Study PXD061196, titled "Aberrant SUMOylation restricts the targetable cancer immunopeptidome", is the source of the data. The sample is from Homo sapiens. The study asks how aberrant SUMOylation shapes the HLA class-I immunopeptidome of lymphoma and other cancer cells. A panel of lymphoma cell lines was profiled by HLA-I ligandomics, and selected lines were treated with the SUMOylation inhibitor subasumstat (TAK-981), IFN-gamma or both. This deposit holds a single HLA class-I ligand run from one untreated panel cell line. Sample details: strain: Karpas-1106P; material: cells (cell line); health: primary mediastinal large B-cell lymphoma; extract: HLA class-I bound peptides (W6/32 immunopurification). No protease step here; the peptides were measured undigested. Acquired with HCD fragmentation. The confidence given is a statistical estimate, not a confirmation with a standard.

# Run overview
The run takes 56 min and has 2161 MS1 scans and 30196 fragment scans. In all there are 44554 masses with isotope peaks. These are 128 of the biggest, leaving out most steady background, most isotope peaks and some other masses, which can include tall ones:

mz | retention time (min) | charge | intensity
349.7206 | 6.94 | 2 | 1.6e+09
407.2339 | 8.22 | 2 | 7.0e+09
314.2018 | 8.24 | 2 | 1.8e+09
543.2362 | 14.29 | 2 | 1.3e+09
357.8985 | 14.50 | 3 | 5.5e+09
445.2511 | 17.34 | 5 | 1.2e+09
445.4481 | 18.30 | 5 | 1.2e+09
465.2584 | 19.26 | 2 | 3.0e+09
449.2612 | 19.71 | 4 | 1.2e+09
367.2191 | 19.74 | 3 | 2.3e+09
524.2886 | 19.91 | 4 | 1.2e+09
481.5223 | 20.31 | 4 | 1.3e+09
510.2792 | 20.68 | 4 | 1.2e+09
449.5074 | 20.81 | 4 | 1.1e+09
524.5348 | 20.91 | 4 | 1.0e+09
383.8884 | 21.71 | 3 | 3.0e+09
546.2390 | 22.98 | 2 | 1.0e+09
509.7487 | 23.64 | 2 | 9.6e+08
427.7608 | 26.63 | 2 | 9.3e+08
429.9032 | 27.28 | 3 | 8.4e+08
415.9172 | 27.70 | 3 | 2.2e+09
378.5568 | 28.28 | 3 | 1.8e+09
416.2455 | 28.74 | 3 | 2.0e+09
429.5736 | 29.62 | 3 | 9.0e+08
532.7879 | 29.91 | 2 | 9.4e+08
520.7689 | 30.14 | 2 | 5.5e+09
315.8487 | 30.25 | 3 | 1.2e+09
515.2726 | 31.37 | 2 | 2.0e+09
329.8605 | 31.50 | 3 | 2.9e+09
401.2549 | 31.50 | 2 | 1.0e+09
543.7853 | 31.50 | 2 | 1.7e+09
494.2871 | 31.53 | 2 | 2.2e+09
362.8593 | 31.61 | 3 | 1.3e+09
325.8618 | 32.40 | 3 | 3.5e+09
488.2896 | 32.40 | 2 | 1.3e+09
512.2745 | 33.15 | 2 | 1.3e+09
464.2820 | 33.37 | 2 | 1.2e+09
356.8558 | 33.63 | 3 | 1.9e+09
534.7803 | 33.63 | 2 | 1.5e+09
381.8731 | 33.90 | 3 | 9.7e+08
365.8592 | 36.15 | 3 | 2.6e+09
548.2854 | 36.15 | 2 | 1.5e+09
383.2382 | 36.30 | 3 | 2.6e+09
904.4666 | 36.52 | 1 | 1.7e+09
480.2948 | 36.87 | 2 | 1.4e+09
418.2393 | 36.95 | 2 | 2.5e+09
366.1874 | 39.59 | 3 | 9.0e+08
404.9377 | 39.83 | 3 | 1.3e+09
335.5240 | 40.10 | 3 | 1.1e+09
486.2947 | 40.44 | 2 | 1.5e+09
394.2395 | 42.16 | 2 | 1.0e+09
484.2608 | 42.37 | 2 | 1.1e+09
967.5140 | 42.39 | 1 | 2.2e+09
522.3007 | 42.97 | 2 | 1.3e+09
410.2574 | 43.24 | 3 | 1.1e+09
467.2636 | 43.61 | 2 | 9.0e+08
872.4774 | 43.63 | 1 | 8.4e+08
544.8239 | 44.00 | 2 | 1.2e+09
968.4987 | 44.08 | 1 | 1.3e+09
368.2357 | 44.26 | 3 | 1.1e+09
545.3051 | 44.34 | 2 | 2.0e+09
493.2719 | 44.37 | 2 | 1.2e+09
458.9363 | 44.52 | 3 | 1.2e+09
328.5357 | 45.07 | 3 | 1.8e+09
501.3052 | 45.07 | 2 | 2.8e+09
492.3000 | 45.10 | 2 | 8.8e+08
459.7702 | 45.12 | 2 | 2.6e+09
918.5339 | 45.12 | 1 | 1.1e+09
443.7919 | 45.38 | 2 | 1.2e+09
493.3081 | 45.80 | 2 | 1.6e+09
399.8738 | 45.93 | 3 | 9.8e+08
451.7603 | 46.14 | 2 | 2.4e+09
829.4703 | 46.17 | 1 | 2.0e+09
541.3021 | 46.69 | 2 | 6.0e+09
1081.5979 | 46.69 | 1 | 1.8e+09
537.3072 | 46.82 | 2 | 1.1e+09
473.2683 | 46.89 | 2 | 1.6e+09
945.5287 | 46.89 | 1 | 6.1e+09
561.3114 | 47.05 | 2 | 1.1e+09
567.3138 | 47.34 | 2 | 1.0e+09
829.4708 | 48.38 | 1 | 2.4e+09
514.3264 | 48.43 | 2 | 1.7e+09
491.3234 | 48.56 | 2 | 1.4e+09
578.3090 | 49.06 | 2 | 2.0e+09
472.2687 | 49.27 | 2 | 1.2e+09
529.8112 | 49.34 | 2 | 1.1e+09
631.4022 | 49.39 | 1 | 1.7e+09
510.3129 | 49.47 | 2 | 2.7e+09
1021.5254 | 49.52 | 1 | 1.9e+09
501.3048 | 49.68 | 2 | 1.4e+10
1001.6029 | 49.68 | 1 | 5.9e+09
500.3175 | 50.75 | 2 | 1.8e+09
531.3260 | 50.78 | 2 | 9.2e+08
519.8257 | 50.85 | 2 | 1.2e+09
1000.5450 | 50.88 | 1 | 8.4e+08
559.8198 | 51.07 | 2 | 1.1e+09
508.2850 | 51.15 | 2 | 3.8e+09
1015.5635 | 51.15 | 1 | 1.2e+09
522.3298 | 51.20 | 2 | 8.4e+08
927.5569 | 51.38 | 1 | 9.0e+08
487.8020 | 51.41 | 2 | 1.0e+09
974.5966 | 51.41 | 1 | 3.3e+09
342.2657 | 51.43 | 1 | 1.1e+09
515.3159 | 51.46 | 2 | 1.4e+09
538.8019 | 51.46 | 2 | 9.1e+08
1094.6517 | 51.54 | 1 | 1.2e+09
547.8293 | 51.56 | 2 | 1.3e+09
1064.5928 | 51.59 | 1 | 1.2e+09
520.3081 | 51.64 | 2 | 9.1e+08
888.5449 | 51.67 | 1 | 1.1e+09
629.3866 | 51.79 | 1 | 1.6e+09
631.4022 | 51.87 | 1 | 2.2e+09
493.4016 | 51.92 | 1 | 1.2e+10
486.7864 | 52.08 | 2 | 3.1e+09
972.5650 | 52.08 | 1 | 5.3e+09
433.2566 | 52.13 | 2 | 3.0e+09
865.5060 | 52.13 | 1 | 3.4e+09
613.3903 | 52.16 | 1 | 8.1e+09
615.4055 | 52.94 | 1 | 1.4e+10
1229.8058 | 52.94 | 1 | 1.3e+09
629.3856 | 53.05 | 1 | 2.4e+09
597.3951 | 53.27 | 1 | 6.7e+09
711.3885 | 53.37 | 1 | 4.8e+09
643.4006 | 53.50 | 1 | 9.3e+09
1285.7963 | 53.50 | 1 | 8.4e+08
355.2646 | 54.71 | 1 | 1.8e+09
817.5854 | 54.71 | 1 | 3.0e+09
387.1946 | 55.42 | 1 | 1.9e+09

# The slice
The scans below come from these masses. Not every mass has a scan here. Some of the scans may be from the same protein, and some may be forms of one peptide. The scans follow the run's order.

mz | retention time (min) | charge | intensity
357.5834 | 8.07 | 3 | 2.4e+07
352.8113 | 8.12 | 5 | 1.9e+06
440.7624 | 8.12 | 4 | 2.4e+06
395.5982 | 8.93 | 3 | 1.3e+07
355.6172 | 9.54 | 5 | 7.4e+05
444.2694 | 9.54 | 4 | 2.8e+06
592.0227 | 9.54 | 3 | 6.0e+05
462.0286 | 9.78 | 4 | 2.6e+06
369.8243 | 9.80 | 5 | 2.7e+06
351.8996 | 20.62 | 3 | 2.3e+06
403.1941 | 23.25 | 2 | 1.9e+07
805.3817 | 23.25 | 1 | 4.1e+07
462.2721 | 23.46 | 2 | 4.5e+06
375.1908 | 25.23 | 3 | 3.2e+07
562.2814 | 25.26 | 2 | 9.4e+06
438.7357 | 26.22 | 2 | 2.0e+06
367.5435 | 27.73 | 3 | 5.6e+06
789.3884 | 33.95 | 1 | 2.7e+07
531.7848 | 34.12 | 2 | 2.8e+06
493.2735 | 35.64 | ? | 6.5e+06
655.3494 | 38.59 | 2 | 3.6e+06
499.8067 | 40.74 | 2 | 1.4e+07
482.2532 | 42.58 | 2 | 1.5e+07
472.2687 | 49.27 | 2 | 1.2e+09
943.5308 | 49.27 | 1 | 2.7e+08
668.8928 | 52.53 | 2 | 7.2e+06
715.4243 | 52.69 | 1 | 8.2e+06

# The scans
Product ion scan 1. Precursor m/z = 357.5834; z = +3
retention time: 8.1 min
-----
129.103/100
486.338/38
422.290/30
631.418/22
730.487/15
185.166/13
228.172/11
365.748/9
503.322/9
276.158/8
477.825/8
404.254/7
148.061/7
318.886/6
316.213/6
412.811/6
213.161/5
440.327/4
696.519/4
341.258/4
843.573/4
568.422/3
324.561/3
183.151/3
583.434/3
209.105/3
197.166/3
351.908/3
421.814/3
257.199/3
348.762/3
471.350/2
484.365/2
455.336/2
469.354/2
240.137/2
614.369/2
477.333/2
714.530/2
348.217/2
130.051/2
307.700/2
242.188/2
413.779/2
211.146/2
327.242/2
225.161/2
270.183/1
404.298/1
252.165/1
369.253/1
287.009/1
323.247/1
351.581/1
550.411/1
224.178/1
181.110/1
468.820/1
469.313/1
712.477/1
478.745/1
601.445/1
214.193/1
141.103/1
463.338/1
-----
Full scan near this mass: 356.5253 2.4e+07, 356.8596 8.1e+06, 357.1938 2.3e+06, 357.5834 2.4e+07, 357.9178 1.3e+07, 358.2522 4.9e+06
Annotation: 486.338 y8^2, 422.290 y7^2, 631.418 y5, 730.487 y6, 185.166 internal IV-CO, 228.172 b2, 365.748 y6^2, 503.322 y4, 276.158 y2, 477.825 y8-NH3^2, 404.254 y3, 148.061 y1, 316.213 y5^2, 213.161 internal IV, 440.327 b4, 341.258 b3, 843.573 y7, 568.422 b5, 324.561 y8^3, 351.908 prec-NH3^3, 257.199 internal KK, 484.365 internal KVKK, 455.336 internal VKVK, 469.354 internal KIVK, 477.333 y8-H2O^2, 130.051 y1-H2O, 307.700 y5-NH3^2, 242.188 internal KI, 413.779 y7-NH3^2, 211.146 b2-NH3, 327.242 internal VKV, 252.165 y4^2, 323.247 b3-H2O, 351.581 prec-H2O^3, 550.411 b5-H2O, 712.477 y6-H2O, 214.193 internal KI-CO
ID: VKIVKVKKE
Assignment confidence: firm
From: ATP synthase F(1) complex subunit epsilon, mitochondrial (ATP5F1E, P56381) (or a close relative)

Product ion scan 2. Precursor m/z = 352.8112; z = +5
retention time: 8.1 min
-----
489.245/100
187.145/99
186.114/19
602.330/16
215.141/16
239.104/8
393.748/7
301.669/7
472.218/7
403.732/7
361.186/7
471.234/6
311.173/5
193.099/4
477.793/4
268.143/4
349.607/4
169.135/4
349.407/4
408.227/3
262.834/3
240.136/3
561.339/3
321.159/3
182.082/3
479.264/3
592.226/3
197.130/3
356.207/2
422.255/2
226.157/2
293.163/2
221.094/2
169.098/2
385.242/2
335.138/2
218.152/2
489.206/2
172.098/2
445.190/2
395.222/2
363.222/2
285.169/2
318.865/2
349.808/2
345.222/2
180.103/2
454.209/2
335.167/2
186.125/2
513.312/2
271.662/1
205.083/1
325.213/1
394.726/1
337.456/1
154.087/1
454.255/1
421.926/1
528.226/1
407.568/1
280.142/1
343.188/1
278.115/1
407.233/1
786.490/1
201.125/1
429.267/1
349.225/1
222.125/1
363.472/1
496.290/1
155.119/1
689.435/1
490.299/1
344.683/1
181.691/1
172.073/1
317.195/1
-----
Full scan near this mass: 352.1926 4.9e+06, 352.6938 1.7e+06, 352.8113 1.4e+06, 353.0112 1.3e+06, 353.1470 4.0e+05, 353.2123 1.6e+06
Annotation: 393.748 y8^2, 403.732 b8^2, 311.173 b3, 477.793 y10^2, 349.607 prec-NH3^5 M+1, 349.407 prec-NH3^5, 408.227 b4, 262.834 y8^3, 240.136 b2, 561.339 y6, 479.264 b5, 293.163 b3-H2O, 385.242 y12^3, 218.152 y2, 395.222 b8-NH3^2, 318.865 y10^3, 349.808 prec-NH3^5 M+2, 345.222 y7^2, 513.312 y11^2, 394.726 b8-H2O^2, 786.490 y8, 201.125 y2-NH3, 429.267 y9^2, 222.125 b2-H2O, 689.435 y7, 490.299 y5
ID: (-17.03)-QKAPAQKAPAPKASGKKA
Assignment confidence: good
From: Large ribosomal subunit protein eL14 (RPL14, P50914)

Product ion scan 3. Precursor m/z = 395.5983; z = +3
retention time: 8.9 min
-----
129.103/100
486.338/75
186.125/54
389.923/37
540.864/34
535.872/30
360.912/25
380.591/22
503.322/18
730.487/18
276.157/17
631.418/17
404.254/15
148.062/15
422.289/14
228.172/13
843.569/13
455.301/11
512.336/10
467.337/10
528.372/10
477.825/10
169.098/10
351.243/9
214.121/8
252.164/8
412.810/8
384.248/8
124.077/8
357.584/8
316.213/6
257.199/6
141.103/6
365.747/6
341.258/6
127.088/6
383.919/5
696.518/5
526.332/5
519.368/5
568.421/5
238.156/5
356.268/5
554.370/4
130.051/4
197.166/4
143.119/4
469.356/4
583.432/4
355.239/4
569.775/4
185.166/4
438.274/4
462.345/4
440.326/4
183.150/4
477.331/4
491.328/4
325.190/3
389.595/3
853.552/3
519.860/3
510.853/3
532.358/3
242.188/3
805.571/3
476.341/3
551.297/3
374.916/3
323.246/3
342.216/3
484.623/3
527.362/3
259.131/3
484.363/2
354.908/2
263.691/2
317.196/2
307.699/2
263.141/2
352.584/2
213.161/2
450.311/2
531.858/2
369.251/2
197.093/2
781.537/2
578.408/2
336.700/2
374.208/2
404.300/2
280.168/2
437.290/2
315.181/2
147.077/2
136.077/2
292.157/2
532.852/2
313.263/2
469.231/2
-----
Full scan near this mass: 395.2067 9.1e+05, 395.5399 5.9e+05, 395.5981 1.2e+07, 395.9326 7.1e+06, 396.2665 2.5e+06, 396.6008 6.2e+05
Relative to scan 1, this peptide measures about 114.04 Da heavier. Recurring here: scan 1's y4^2, y5, y5^2, y6, y6^2, y7, y7^2 and y8^2. Shifted by that mass: scan 1's b2 to 342.216 (b3 here), b3 to 455.301 (b4 here), b4 to 554.370 (b5 here).
Annotation: 486.338 y8^2, 186.125 a2, 389.923 prec-NH3^3, 535.872 y9^2, 503.322 y4, 730.487 y6, 276.157 y2, 631.418 y5, 404.254 y3, 148.062 y1, 422.289 y7^2, 228.172 internal VK, 843.569 y7, 455.301 b4, 477.825 y8-NH3^2, 214.121 b2, 252.164 y4^2, 357.584 y9^3, 316.213 y5^2, 257.199 internal KK, 365.747 y6^2, 341.258 internal VKI, 519.368 b9^2, 356.268 internal KVK, 554.370 b5, 130.051 y1-H2O, 469.356 internal KIVK, 185.166 internal IV-CO, 438.274 b4-NH3, 440.326 internal VKIV, 477.331 y8-H2O^2, 325.190 b3-NH3, 389.595 prec-H2O^3, 510.853 b9-NH3^2, 242.188 internal KI, 342.216 b3, 527.362 y9-NH3^2, 259.131 y2-NH3, 484.363 internal KVKK, 307.699 y5-NH3^2, 213.161 internal IV, 197.093 b2-NH3, 781.537 b7, 437.290 b4-H2O
ID: NVKIVKVKKE
Assignment confidence: firm
From: ATP synthase F(1) complex subunit epsilon, mitochondrial (ATP5F1E, P56381)

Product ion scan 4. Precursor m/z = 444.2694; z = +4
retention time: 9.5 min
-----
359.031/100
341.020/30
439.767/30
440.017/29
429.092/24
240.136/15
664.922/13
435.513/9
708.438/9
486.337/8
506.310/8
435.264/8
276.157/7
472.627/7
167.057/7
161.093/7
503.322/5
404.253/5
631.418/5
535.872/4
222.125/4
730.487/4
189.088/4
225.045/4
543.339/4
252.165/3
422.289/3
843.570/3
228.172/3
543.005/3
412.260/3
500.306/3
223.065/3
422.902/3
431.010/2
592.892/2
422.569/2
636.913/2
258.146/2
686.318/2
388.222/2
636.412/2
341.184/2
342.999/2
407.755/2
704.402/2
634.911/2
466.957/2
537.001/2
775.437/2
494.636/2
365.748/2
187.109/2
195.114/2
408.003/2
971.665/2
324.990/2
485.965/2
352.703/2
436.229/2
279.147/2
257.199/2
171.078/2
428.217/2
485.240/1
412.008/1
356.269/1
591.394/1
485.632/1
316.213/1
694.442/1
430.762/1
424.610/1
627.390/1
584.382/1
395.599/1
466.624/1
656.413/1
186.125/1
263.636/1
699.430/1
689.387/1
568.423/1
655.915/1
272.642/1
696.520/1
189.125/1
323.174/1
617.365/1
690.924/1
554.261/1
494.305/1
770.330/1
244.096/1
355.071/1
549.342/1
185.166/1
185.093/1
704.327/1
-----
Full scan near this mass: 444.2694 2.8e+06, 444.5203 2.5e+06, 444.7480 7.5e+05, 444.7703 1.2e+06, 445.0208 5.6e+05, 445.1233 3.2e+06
Compared with scan 3, this peptide measures about 589.28 Da heavier. Shared peaks include that scan's y5, y5^2, y6, y6^2, y7, y7^2, y8^2 and y9^2.
Annotation: 439.767 prec-H2O^4, 440.017 prec-NH3^4, 240.136 b2-H2O, 664.922 y12^2, 708.438 y13^2, 486.337 y8^2, 506.310 y14^3, 276.157 y2, 472.627 y13^3, 161.093 internal TS-CO, 503.322 y4, 404.253 y3, 631.418 y5, 535.872 y9^2, 730.487 y6, 189.088 internal TS, 543.339 b15^3 M+1, 252.165 y4^2, 422.289 y7^2, 843.570 y7, 228.172 internal VK, 543.005 b15^3, 412.260 y15^4 M+1, 500.306 b14^3, 592.892 y10^2, 636.913 y11^2 M+1, 258.146 b2, 686.318 b7-H2O, 636.412 y11^2, 341.184 b3-H2O, 365.748 y6^2, 971.665 y8, 257.199 internal KK, 171.078 internal TS-H2O, 428.217 b4-H2O, 485.240 b5-H2O, 412.008 y15^4, 356.269 internal KVK, 316.213 y5^2, 424.610 y11^3, 584.382 y10-NH3^2, 395.599 y10^3, 656.413 y12-NH3^2, 699.430 y13-H2O^2, 655.915 y12-H2O^2, 704.327 b7
ID: EKTSGSNVKIVKVKKE
Assignment confidence: firm
From: ATP synthase F(1) complex subunit epsilon, mitochondrial (ATP5F1E, P56381)

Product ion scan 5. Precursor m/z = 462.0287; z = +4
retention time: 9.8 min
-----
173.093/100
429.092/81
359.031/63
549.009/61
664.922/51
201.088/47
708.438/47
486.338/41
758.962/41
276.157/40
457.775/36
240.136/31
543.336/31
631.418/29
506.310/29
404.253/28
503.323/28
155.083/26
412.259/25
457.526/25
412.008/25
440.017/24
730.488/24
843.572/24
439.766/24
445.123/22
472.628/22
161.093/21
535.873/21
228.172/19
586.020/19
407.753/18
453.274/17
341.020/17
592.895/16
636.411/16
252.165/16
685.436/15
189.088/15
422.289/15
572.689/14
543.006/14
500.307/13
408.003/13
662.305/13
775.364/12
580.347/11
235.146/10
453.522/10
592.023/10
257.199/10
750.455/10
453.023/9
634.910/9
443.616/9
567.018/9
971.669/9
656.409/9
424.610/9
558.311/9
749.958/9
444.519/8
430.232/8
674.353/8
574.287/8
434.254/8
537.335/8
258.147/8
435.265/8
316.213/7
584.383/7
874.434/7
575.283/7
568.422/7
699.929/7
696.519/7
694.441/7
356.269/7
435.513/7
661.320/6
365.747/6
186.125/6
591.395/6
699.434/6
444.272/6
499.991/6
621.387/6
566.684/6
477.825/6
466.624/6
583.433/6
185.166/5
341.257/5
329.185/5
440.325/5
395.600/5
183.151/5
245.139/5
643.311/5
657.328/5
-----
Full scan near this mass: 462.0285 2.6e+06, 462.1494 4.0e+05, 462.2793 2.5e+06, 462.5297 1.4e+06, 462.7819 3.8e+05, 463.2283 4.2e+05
Compared with scan 4, this peptide measures about 71.04 Da heavier. Recurring here: that scan's y10^3, y11^2, y11^3, y12^2, y13^2, y13^3, y14^3 and y15^4. Shifted by that mass, divided by the ion's charge: scan 4's b2 to 329.185 (b3 here), b7 to 775.364 (b8 here), b15^3 to 566.684 (b16^3 here).
Annotation: 173.093 a2, 549.009 y15^3, 664.922 y12^2, 201.088 b2, 708.438 y13^2, 486.338 y8^2, 758.962 y14^2, 276.157 y2, 457.775 prec-NH3^4, 631.418 y5, 506.310 y14^3, 404.253 y3, 503.323 y4, 412.259 y15^4 M+1, 457.526 prec-H2O^4, 412.008 y15^4, 730.488 y6, 843.572 y7, 472.628 y13^3, 161.093 internal TS-CO, 535.873 y9^2, 228.172 internal VK, 592.895 y10^2, 636.411 y11^2, 252.165 y4^2, 189.088 internal TS, 422.289 y7^2, 775.364 b8, 592.023 y16^3, 257.199 internal KK, 750.455 y14-NH3^2, 443.616 y12^3, 567.018 b16^3 M+1, 971.669 y8, 656.409 y12-NH3^2, 424.610 y11^3, 558.311 b11^2, 749.958 y14-H2O^2, 444.519 y16^4 M+1, 430.232 b4, 574.287 b6, 258.147 y2-H2O, 316.213 y5^2, 584.383 y10-NH3^2, 874.434 b9, 699.929 y13-NH3^2, 356.269 internal KVK, 661.320 b7, 365.747 y6^2, 699.434 y13-H2O^2, 444.272 y16^4, 566.684 b16^3, 477.825 y8-NH3^2, 341.257 internal VKI, 329.185 b3, 440.325 internal VKIV, 395.600 y10^3, 643.311 b7-H2O
ID: AEKTSGSNVKIVKVKKE
Assignment confidence: firm
From: ATP synthase F(1) complex subunit epsilon, mitochondrial (ATP5F1E, P56381)

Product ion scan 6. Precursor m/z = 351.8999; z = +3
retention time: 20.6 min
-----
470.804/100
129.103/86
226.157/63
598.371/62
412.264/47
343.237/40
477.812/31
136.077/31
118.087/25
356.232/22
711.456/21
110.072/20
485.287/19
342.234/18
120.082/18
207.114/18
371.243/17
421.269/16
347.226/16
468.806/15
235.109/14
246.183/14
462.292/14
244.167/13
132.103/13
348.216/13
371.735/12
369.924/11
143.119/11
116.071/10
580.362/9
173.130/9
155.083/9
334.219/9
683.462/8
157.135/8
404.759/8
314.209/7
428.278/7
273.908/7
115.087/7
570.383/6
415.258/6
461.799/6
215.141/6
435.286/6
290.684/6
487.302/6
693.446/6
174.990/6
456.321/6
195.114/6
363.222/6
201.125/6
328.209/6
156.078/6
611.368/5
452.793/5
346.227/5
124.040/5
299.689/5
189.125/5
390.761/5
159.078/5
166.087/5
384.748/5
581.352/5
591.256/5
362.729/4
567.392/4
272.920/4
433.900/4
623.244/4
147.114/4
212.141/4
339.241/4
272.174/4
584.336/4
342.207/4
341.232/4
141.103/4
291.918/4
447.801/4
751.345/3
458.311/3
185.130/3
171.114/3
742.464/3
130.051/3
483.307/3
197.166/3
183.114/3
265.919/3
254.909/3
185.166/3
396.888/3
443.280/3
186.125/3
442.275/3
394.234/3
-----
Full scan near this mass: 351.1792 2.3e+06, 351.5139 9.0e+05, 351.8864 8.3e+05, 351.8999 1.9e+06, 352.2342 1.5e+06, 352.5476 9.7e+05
Annotation: 470.804 y8^2, 598.371 b5, 343.237 y3, 118.087 y1, 356.232 b6^2, 711.456 b6, 485.287 internal AREK, 347.226 b6-H2O^2, 468.806 b8^2, 246.183 y2, 462.292 y8-NH3^2, 580.362 b5-H2O, 683.462 a6, 157.135 a2, 404.759 b7^2, 461.799 y8-H2O^2, 435.286 y7^2, 290.684 b5-H2O^2, 693.446 b6-H2O, 456.321 y4, 346.227 prec-NH3^3, 299.689 b5^2, 567.392 y5-NH3, 339.241 internal KLP, 341.232 b3, 185.130 b2
ID: IAREKLPKV
Assignment confidence: firm
From: TRAF family member-associated NF-kappa-B activator (TANK, Q92844)

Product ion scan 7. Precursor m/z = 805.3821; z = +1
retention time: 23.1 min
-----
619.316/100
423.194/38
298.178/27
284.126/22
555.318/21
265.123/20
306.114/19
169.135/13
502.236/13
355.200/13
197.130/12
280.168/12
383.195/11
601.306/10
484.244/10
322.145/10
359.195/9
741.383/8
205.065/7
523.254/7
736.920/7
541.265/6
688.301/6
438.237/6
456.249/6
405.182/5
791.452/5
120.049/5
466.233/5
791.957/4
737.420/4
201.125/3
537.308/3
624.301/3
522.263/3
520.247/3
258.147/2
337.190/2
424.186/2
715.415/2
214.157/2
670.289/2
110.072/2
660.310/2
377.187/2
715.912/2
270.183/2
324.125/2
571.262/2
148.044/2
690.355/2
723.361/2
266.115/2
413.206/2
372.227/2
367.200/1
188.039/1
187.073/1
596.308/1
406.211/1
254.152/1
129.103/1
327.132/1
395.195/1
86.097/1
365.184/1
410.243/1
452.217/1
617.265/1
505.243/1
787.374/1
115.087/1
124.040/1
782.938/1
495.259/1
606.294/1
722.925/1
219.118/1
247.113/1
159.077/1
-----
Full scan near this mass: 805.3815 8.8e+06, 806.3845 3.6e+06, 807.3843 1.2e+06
Annotation: 619.316 y6, 423.194 y4, 298.178 internal PVT, 284.126 b3, 555.318 y6-CH4SO, 265.123 y2, 306.114 internal TGM(+15.99), 169.135 internal PV-CO, 502.236 internal PVTGM(+15.99), 355.200 a4, 197.130 internal PV, 280.168 internal PVT-H2O, 383.195 b4, 601.306 y6-H2O, 484.244 b5, 322.145 y3, 359.195 y4-CH4SO, 741.383 prec-CH4SO, 205.065 internal GM(+15.99), 523.254 b6-H2O, 541.265 b6, 688.301 b7, 456.249 a5, 405.182 y4-H2O, 466.233 b5-H2O, 201.125 y2-CH4SO, 624.301 b7-CH4SO, 522.263 y5, 258.147 y3-CH4SO, 670.289 b7-H2O, 660.310 a7, 690.355 y7, 187.073 b2, 365.184 b4-H2O, 787.374 prec-H2O, 247.113 y2-H2O, 159.077 a2
ID: DAPVTGM(+15.99)V
Assignment confidence: firm
From: ADP-ribosylation factor-binding protein GGA2 (GGA2, Q9UJY4)

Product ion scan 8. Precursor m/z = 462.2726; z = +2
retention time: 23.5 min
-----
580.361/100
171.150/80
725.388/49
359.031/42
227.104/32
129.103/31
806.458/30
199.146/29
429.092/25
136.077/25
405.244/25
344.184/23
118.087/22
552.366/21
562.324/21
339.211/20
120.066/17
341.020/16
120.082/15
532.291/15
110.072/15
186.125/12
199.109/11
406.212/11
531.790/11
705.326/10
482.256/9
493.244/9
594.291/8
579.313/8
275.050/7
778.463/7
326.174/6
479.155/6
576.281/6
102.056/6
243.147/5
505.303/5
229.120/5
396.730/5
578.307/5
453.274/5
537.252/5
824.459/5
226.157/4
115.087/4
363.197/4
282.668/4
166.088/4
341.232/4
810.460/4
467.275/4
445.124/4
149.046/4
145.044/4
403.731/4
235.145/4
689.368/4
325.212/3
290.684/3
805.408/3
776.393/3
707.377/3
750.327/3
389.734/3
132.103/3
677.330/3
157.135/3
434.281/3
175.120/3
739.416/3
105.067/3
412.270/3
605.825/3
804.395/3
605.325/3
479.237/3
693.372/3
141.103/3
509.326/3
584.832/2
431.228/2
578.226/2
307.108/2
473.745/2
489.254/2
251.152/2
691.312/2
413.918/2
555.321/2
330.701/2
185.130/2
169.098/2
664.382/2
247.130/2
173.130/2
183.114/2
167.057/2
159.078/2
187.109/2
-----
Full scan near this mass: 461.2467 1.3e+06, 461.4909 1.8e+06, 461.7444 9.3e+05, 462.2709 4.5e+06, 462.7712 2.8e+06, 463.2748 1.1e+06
Annotation: 580.361 b6, 806.458 b8, 344.184 y3, 118.087 y1, 552.366 a6, 339.211 b7^2, 778.463 a8, 326.174 y3-H2O, 102.056 imm. E, 229.120 y2-H2O, 341.232 b3, 810.460 y8, 403.731 b8^2, 290.684 b6^2, 157.135 a2, 739.416 y7, 412.270 b4, 509.326 b5, 330.701 b7-NH3^2, 185.130 b2, 247.130 y2
ID: LARAPAPEV
Assignment confidence: firm
From: V-set and transmembrane domain-containing protein 4 (VSTM4, Q8IW00)

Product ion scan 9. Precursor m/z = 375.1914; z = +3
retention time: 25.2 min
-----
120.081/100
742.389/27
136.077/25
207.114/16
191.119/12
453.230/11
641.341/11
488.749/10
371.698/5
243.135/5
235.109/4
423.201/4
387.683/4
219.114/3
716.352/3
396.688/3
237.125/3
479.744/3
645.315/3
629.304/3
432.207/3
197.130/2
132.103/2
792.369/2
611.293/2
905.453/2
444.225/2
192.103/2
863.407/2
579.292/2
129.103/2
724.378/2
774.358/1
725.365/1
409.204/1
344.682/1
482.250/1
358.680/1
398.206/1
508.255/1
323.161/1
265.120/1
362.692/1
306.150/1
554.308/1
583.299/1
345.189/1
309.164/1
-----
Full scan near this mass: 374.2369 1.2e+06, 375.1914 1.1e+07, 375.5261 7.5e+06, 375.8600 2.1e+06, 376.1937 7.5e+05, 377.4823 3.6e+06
Annotation: 120.081 imm. F, 742.389 y6, 136.077 imm. Y, 207.114 internal AY-CO, 191.119 a2, 453.230 y7^2, 641.341 y5, 488.749 y8^2, 371.698 y6^2, 243.135 y2-H2O, 235.109 internal AY, 219.114 b2, 237.125 internal YT-CO, 479.744 y8-H2O^2, 132.103 y1, 905.453 y7, 444.225 y7-H2O^2, 724.378 y6-H2O, 725.365 y6-NH3, 482.250 internal TSRH, 398.206 y3, 508.255 internal YTSR, 265.120 internal YT, 362.692 y6-H2O^2, 554.308 y4, 345.189 internal TSR
ID: FAYTSRHEI
Assignment confidence: firm
From: Dehydrodolichyl diphosphate synthase complex subunit DHDDS (DHDDS, Q86SQ9)

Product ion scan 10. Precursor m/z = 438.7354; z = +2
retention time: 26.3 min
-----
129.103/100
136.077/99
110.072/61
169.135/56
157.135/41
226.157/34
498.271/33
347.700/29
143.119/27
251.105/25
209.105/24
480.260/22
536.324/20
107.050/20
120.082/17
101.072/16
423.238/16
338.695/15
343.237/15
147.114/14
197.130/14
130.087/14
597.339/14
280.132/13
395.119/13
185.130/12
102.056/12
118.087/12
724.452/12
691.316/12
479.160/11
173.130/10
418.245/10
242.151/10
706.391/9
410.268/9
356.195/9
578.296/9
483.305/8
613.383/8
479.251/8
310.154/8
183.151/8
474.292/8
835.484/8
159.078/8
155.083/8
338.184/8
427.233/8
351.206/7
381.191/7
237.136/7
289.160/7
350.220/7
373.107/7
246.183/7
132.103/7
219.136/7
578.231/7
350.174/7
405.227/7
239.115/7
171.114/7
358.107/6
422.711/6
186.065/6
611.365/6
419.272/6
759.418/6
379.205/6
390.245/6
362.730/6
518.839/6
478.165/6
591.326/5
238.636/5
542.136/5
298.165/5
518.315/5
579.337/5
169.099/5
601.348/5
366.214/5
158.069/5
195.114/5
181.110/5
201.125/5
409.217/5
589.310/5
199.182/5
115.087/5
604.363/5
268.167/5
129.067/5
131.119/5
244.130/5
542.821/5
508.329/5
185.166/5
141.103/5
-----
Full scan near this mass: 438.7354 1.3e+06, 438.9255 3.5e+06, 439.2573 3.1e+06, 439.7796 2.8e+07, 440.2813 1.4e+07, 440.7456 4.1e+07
Annotation: 110.072 imm. H, 498.271 y5, 347.700 y7^2, 480.260 y5-H2O, 101.072 imm. Q, 338.695 y7-H2O^2, 597.339 y6, 280.132 b3, 118.087 y1, 356.195 y3, 155.083 a2, 338.184 y3-H2O, 427.233 y4, 219.136 y2, 201.125 y2-H2O
ID: (-17.03)-QAPVAAHTV
Assignment confidence: firm
From: Zinc finger RNA-binding protein (ZFR, Q96KR1)

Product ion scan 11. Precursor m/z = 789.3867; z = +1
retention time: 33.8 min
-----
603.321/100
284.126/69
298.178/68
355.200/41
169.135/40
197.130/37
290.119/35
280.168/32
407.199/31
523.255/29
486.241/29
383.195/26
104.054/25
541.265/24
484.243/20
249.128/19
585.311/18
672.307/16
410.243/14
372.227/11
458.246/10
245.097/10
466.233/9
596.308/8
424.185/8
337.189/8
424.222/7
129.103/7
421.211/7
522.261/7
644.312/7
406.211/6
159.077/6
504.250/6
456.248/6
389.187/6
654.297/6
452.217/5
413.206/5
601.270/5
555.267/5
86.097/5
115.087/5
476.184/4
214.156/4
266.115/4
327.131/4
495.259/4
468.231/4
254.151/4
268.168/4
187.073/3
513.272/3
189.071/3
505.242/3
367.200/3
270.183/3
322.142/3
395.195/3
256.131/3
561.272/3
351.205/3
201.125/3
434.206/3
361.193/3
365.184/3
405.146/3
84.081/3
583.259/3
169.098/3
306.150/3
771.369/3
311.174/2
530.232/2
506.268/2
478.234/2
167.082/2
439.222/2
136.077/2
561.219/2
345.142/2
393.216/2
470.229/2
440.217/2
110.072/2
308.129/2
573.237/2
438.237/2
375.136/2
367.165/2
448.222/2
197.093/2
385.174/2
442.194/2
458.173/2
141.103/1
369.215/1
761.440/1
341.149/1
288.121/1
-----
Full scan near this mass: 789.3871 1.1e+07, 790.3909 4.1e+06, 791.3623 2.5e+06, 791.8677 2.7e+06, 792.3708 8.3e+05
Compared with scan 7, this peptide measures about 16.00 Da lighter. Recurring here: that scan's b2, b3, b4, b5 and b6. Shifted by that mass: that scan's b7 to 672.307, y2 to 249.128, y3 to 306.150, y4 to 407.199, y5 to 506.268.
Annotation: 603.321 y6, 284.126 b3, 298.178 internal PVT, 355.200 a4, 169.135 internal PV-CO, 197.130 internal PV, 290.119 internal TGM, 280.168 internal PVT-H2O, 407.199 y4, 523.255 b6-H2O, 486.241 internal PVTGM, 383.195 b4, 104.054 imm. M, 541.265 b6, 484.243 b5, 249.128 y2, 585.311 y6-H2O, 672.307 b7, 466.233 b5-H2O, 644.312 a7, 159.077 a2, 456.248 a5, 389.187 y4-H2O, 654.297 b7-H2O, 268.168 internal APV, 187.073 b2, 513.272 a6, 189.071 internal GM, 256.131 a3, 201.125 internal VT, 365.184 b4-H2O, 169.098 internal AP, 306.150 y3, 771.369 prec-H2O, 506.268 y5, 141.103 internal AP-CO, 369.215 internal APVT
ID: DAPVTGMV
Assignment confidence: firm
From: ADP-ribosylation factor-binding protein GGA2 (GGA2, Q9UJY4)

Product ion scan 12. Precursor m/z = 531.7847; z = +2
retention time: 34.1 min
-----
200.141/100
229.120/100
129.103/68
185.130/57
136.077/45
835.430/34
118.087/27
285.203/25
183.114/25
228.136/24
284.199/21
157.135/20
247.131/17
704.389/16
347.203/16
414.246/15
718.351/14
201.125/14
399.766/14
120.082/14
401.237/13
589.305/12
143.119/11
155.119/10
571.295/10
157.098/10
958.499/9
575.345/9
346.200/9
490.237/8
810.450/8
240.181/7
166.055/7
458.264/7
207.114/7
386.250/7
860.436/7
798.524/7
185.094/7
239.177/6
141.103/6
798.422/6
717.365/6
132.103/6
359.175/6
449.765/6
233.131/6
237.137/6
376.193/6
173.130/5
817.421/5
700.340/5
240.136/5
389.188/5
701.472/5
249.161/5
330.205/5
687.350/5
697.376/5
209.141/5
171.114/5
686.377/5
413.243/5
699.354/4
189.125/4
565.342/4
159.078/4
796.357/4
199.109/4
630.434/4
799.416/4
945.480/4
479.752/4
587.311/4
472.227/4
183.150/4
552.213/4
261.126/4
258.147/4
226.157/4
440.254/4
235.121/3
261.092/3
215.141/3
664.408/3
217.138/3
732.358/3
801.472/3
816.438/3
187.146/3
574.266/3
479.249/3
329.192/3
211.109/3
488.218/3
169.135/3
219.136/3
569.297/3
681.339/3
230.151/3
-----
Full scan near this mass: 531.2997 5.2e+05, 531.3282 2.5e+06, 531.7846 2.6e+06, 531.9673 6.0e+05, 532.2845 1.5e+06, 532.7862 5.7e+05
Annotation: 200.141 a2, 229.120 y2-H2O, 835.430 y7, 118.087 y1, 228.136 b2, 247.131 y2, 704.389 y6, 575.345 y5, 346.200 y3, 490.237 internal MEKT, 458.264 internal EKTV, 798.422 b7-H2O, 717.365 b6, 359.175 b3, 817.421 y7-H2O, 700.340 b6-NH3, 389.188 internal MEK, 686.377 y6-H2O, 699.354 b6-H2O, 799.416 b7-NH3, 945.480 b8, 816.438 b7, 211.109 b2-NH3, 488.218 b4
ID: NLMEKTVEV
Assignment confidence: firm
From: Protein Jade-3 (JADE3, Q92613)

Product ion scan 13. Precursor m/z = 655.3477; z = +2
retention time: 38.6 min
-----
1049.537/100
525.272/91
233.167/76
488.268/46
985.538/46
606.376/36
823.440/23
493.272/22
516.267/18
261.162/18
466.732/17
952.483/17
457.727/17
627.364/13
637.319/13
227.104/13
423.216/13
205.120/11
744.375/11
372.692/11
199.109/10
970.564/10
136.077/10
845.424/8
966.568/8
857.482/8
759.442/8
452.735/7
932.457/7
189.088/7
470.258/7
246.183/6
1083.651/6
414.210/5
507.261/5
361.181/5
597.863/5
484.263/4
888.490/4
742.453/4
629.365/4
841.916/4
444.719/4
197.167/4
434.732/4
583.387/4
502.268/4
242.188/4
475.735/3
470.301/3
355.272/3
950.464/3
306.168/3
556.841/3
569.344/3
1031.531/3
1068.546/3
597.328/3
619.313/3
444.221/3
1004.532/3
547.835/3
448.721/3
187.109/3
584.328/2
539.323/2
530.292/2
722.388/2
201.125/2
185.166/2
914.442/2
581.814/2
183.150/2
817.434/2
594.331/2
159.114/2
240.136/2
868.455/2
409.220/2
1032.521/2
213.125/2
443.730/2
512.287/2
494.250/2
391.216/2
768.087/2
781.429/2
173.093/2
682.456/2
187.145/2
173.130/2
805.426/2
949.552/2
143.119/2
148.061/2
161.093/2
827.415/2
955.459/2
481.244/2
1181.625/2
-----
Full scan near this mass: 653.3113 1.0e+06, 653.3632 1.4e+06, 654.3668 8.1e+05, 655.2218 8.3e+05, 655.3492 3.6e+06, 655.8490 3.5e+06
Annotation: 1049.537 y9, 525.272 y9^2, 233.167 a2, 985.538 y9-CH4SO, 823.440 y7, 493.272 y9-CH4SO^2, 516.267 y9-H2O^2, 261.162 b2, 952.483 y8, 227.104 internal PE, 205.120 y2, 744.375 internal PETRIM(+15.99), 199.109 internal PE-CO, 759.442 y7-CH4SO, 189.088 internal TS, 888.490 y8-CH4SO, 306.168 y3, 1031.531 y9-H2O, 1004.532 b8, 187.109 y2-H2O, 722.388 y6, 581.814 y10^2, 805.426 y7-H2O, 161.093 internal TS-CO
ID: FLPETRIM(+15.99)TSV
Assignment confidence: firm
From: Protein ecdysoneless homolog (ECD, O95905)

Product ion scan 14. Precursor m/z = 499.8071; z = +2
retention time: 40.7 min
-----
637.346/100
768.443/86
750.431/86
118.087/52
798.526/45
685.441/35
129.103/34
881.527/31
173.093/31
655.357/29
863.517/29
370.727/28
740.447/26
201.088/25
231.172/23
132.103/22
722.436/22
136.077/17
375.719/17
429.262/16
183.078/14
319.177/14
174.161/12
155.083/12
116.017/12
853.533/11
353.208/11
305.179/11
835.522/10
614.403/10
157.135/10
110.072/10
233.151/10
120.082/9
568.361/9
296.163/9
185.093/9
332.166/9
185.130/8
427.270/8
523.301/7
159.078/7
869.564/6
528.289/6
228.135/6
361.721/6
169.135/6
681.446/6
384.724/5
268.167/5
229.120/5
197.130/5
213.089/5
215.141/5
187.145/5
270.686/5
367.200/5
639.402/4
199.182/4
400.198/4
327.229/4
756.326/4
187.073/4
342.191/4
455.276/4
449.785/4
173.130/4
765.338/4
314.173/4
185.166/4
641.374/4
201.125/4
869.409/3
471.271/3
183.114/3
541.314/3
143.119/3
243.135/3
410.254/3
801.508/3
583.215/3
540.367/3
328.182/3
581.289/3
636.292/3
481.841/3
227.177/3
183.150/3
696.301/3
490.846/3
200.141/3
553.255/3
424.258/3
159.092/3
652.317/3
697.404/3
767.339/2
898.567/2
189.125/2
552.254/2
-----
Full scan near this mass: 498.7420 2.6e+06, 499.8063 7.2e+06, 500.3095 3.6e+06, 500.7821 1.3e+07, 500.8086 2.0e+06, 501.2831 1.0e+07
Annotation: 637.346 b6-H2O, 768.443 b7, 750.431 b7-H2O, 118.087 y1, 798.526 y7, 685.441 y6, 881.527 b8, 173.093 a2, 655.357 b6, 863.517 b8-H2O, 740.447 a7, 201.088 b2, 231.172 y2, 375.719 b7-H2O^2, 183.078 b2-H2O, 319.177 b6-H2O^2, 853.533 a8, 614.403 y5, 157.135 internal AL-CO, 296.163 b3-H2O, 185.130 internal AL, 523.301 b5-H2O, 869.564 y8, 228.135 internal NL, 384.724 b7^2, 367.200 b4-H2O, 199.182 internal LL-CO, 342.191 internal ARN, 455.276 internal LARN, 314.173 b3, 541.314 b5, 328.182 b6^2, 227.177 internal LL, 200.141 internal NL-CO
ID: EALARNLLV
Assignment confidence: firm
From: Endoplasmic reticulum membrane sensor NFE2L1 (NFE2L1, Q14494)

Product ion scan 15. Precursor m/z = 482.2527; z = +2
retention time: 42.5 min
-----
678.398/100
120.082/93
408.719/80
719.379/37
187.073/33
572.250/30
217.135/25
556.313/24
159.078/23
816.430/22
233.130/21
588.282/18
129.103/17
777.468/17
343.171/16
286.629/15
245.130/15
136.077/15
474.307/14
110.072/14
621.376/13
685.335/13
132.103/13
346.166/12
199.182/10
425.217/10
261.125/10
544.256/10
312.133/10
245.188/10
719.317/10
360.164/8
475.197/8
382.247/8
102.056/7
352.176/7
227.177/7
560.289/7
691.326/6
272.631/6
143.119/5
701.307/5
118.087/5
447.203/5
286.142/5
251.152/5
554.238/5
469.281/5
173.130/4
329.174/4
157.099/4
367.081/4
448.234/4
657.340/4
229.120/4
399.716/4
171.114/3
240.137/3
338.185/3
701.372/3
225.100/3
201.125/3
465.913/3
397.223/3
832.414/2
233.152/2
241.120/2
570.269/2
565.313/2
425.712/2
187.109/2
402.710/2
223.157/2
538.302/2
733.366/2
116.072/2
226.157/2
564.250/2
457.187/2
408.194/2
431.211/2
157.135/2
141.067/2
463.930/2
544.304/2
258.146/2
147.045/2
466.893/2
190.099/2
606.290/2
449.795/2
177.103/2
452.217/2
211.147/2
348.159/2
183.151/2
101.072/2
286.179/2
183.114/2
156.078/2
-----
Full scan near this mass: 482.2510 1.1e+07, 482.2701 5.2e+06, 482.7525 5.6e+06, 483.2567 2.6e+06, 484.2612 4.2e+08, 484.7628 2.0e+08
Annotation: 120.082 imm. F, 408.719 y7^2, 719.379 y6, 572.250 internal PYSSH, 217.135 a2, 556.313 y5, 816.430 y7, 233.130 internal PY-CO, 245.130 b2, 136.077 imm. Y, 110.072 imm. H, 685.335 internal PYSSHL, 132.103 y1, 425.217 internal SSHL, 261.125 internal PY, 312.133 internal SSH, 245.188 y2, 719.317 b6, 360.164 b6^2, 475.197 internal YSSH, 382.247 y3, 227.177 y2-H2O, 691.326 a6, 701.307 b6-H2O, 251.152 internal HL, 469.281 y4, 399.716 y7-H2O^2, 338.185 internal SHL, 701.372 y6-H2O, 225.100 internal SH, 223.157 internal HL-CO, 538.302 y5-H2O, 564.250 b5-H2O, 408.194 b3, 348.159 internal PYS
ID: FPYSSHLI
Assignment confidence: firm
From: Zinc finger protein 267 (ZNF267, Q14586)

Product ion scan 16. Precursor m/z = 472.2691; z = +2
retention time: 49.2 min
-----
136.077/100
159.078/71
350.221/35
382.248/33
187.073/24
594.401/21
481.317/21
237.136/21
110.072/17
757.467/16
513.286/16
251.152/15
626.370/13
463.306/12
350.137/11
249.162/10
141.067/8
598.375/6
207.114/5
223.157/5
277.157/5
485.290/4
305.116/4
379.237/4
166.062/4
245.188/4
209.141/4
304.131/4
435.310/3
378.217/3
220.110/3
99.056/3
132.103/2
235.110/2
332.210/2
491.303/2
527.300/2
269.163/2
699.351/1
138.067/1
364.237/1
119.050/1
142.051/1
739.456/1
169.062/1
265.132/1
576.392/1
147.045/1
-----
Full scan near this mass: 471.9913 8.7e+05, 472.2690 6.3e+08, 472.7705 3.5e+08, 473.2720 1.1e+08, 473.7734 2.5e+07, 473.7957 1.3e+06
Annotation: 136.077 imm. Y, 159.078 a2, 350.221 internal LVH, 382.248 y3, 187.073 b2, 594.401 y5, 481.317 y4, 237.136 internal VH, 110.072 imm. H, 757.467 y6, 513.286 internal YLVH, 251.152 internal HL, 463.306 y4-H2O, 350.137 b3, 249.162 internal YL-CO, 207.114 internal AY-CO, 223.157 internal HL-CO, 277.157 internal YL, 379.237 y6^2, 245.188 y2, 209.141 internal VH-CO, 132.103 y1, 235.110 internal AY, 699.351 b6, 364.237 y3-H2O, 169.062 b2-H2O
ID: DAYLVHLI
Assignment confidence: firm
From: Probable ATP-dependent RNA helicase DDX49 (DDX49, Q9Y6V7)

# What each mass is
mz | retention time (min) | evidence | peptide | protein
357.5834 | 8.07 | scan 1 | VKIVKVKKE | ATP5F1E (or a close relative)
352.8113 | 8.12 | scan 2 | (-17.03)-QKAPAQKAPAPKASGKKA | RPL14
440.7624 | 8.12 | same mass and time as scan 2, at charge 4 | (-17.03)-QKAPAQKAPAPKASGKKA | RPL14
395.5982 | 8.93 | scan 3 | NVKIVKVKKE | ATP5F1E
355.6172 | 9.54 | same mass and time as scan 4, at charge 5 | EKTSGSNVKIVKVKKE | ATP5F1E
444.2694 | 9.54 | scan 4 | EKTSGSNVKIVKVKKE | ATP5F1E
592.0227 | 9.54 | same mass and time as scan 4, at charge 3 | EKTSGSNVKIVKVKKE | ATP5F1E
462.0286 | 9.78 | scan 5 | AEKTSGSNVKIVKVKKE | ATP5F1E
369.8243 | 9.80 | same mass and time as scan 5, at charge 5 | AEKTSGSNVKIVKVKKE | ATP5F1E
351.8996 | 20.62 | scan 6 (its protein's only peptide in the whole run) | IAREKLPKV | TANK (rests on one peptide)
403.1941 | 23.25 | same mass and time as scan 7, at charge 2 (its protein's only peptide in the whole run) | DAPVTGM(+15.99)V | GGA2 (rests on one peptide)
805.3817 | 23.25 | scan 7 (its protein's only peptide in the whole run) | DAPVTGM(+15.99)V | GGA2 (rests on one peptide)
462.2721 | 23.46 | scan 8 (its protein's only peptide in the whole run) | LARAPAPEV | VSTM4 (rests on one peptide)
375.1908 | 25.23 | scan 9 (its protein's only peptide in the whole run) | FAYTSRHEI | DHDDS (rests on one peptide)
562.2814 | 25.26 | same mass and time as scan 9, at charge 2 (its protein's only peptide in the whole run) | FAYTSRHEI | DHDDS (rests on one peptide)
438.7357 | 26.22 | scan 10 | (-17.03)-QAPVAAHTV | ZFR
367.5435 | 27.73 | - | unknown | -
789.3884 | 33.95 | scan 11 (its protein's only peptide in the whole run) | DAPVTGMV | GGA2 (rests on one peptide)
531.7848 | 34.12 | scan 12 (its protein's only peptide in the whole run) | NLMEKTVEV | JADE3 (rests on one peptide)
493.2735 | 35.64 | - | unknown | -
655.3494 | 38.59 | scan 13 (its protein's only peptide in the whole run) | FLPETRIM(+15.99)TSV | ECD (rests on one peptide)
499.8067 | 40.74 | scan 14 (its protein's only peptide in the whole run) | EALARNLLV | NFE2L1 (rests on one peptide)
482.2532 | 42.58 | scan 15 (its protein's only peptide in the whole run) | FPYSSHLI | ZNF267 (rests on one peptide)
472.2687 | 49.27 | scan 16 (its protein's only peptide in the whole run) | DAYLVHLI | DDX49 (rests on one peptide)
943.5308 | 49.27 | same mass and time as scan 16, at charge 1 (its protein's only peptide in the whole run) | DAYLVHLI | DDX49 (rests on one peptide)
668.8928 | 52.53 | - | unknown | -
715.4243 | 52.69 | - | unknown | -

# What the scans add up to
- Scans 1, 3, 4 and 5: 4 peptides of ATP synthase F(1) complex subunit epsilon, mitochondrial (ATP5F1E, P56381). These scans cover residues 35-51 of its 51 residues. 1 of the peptides could also come from a close relative.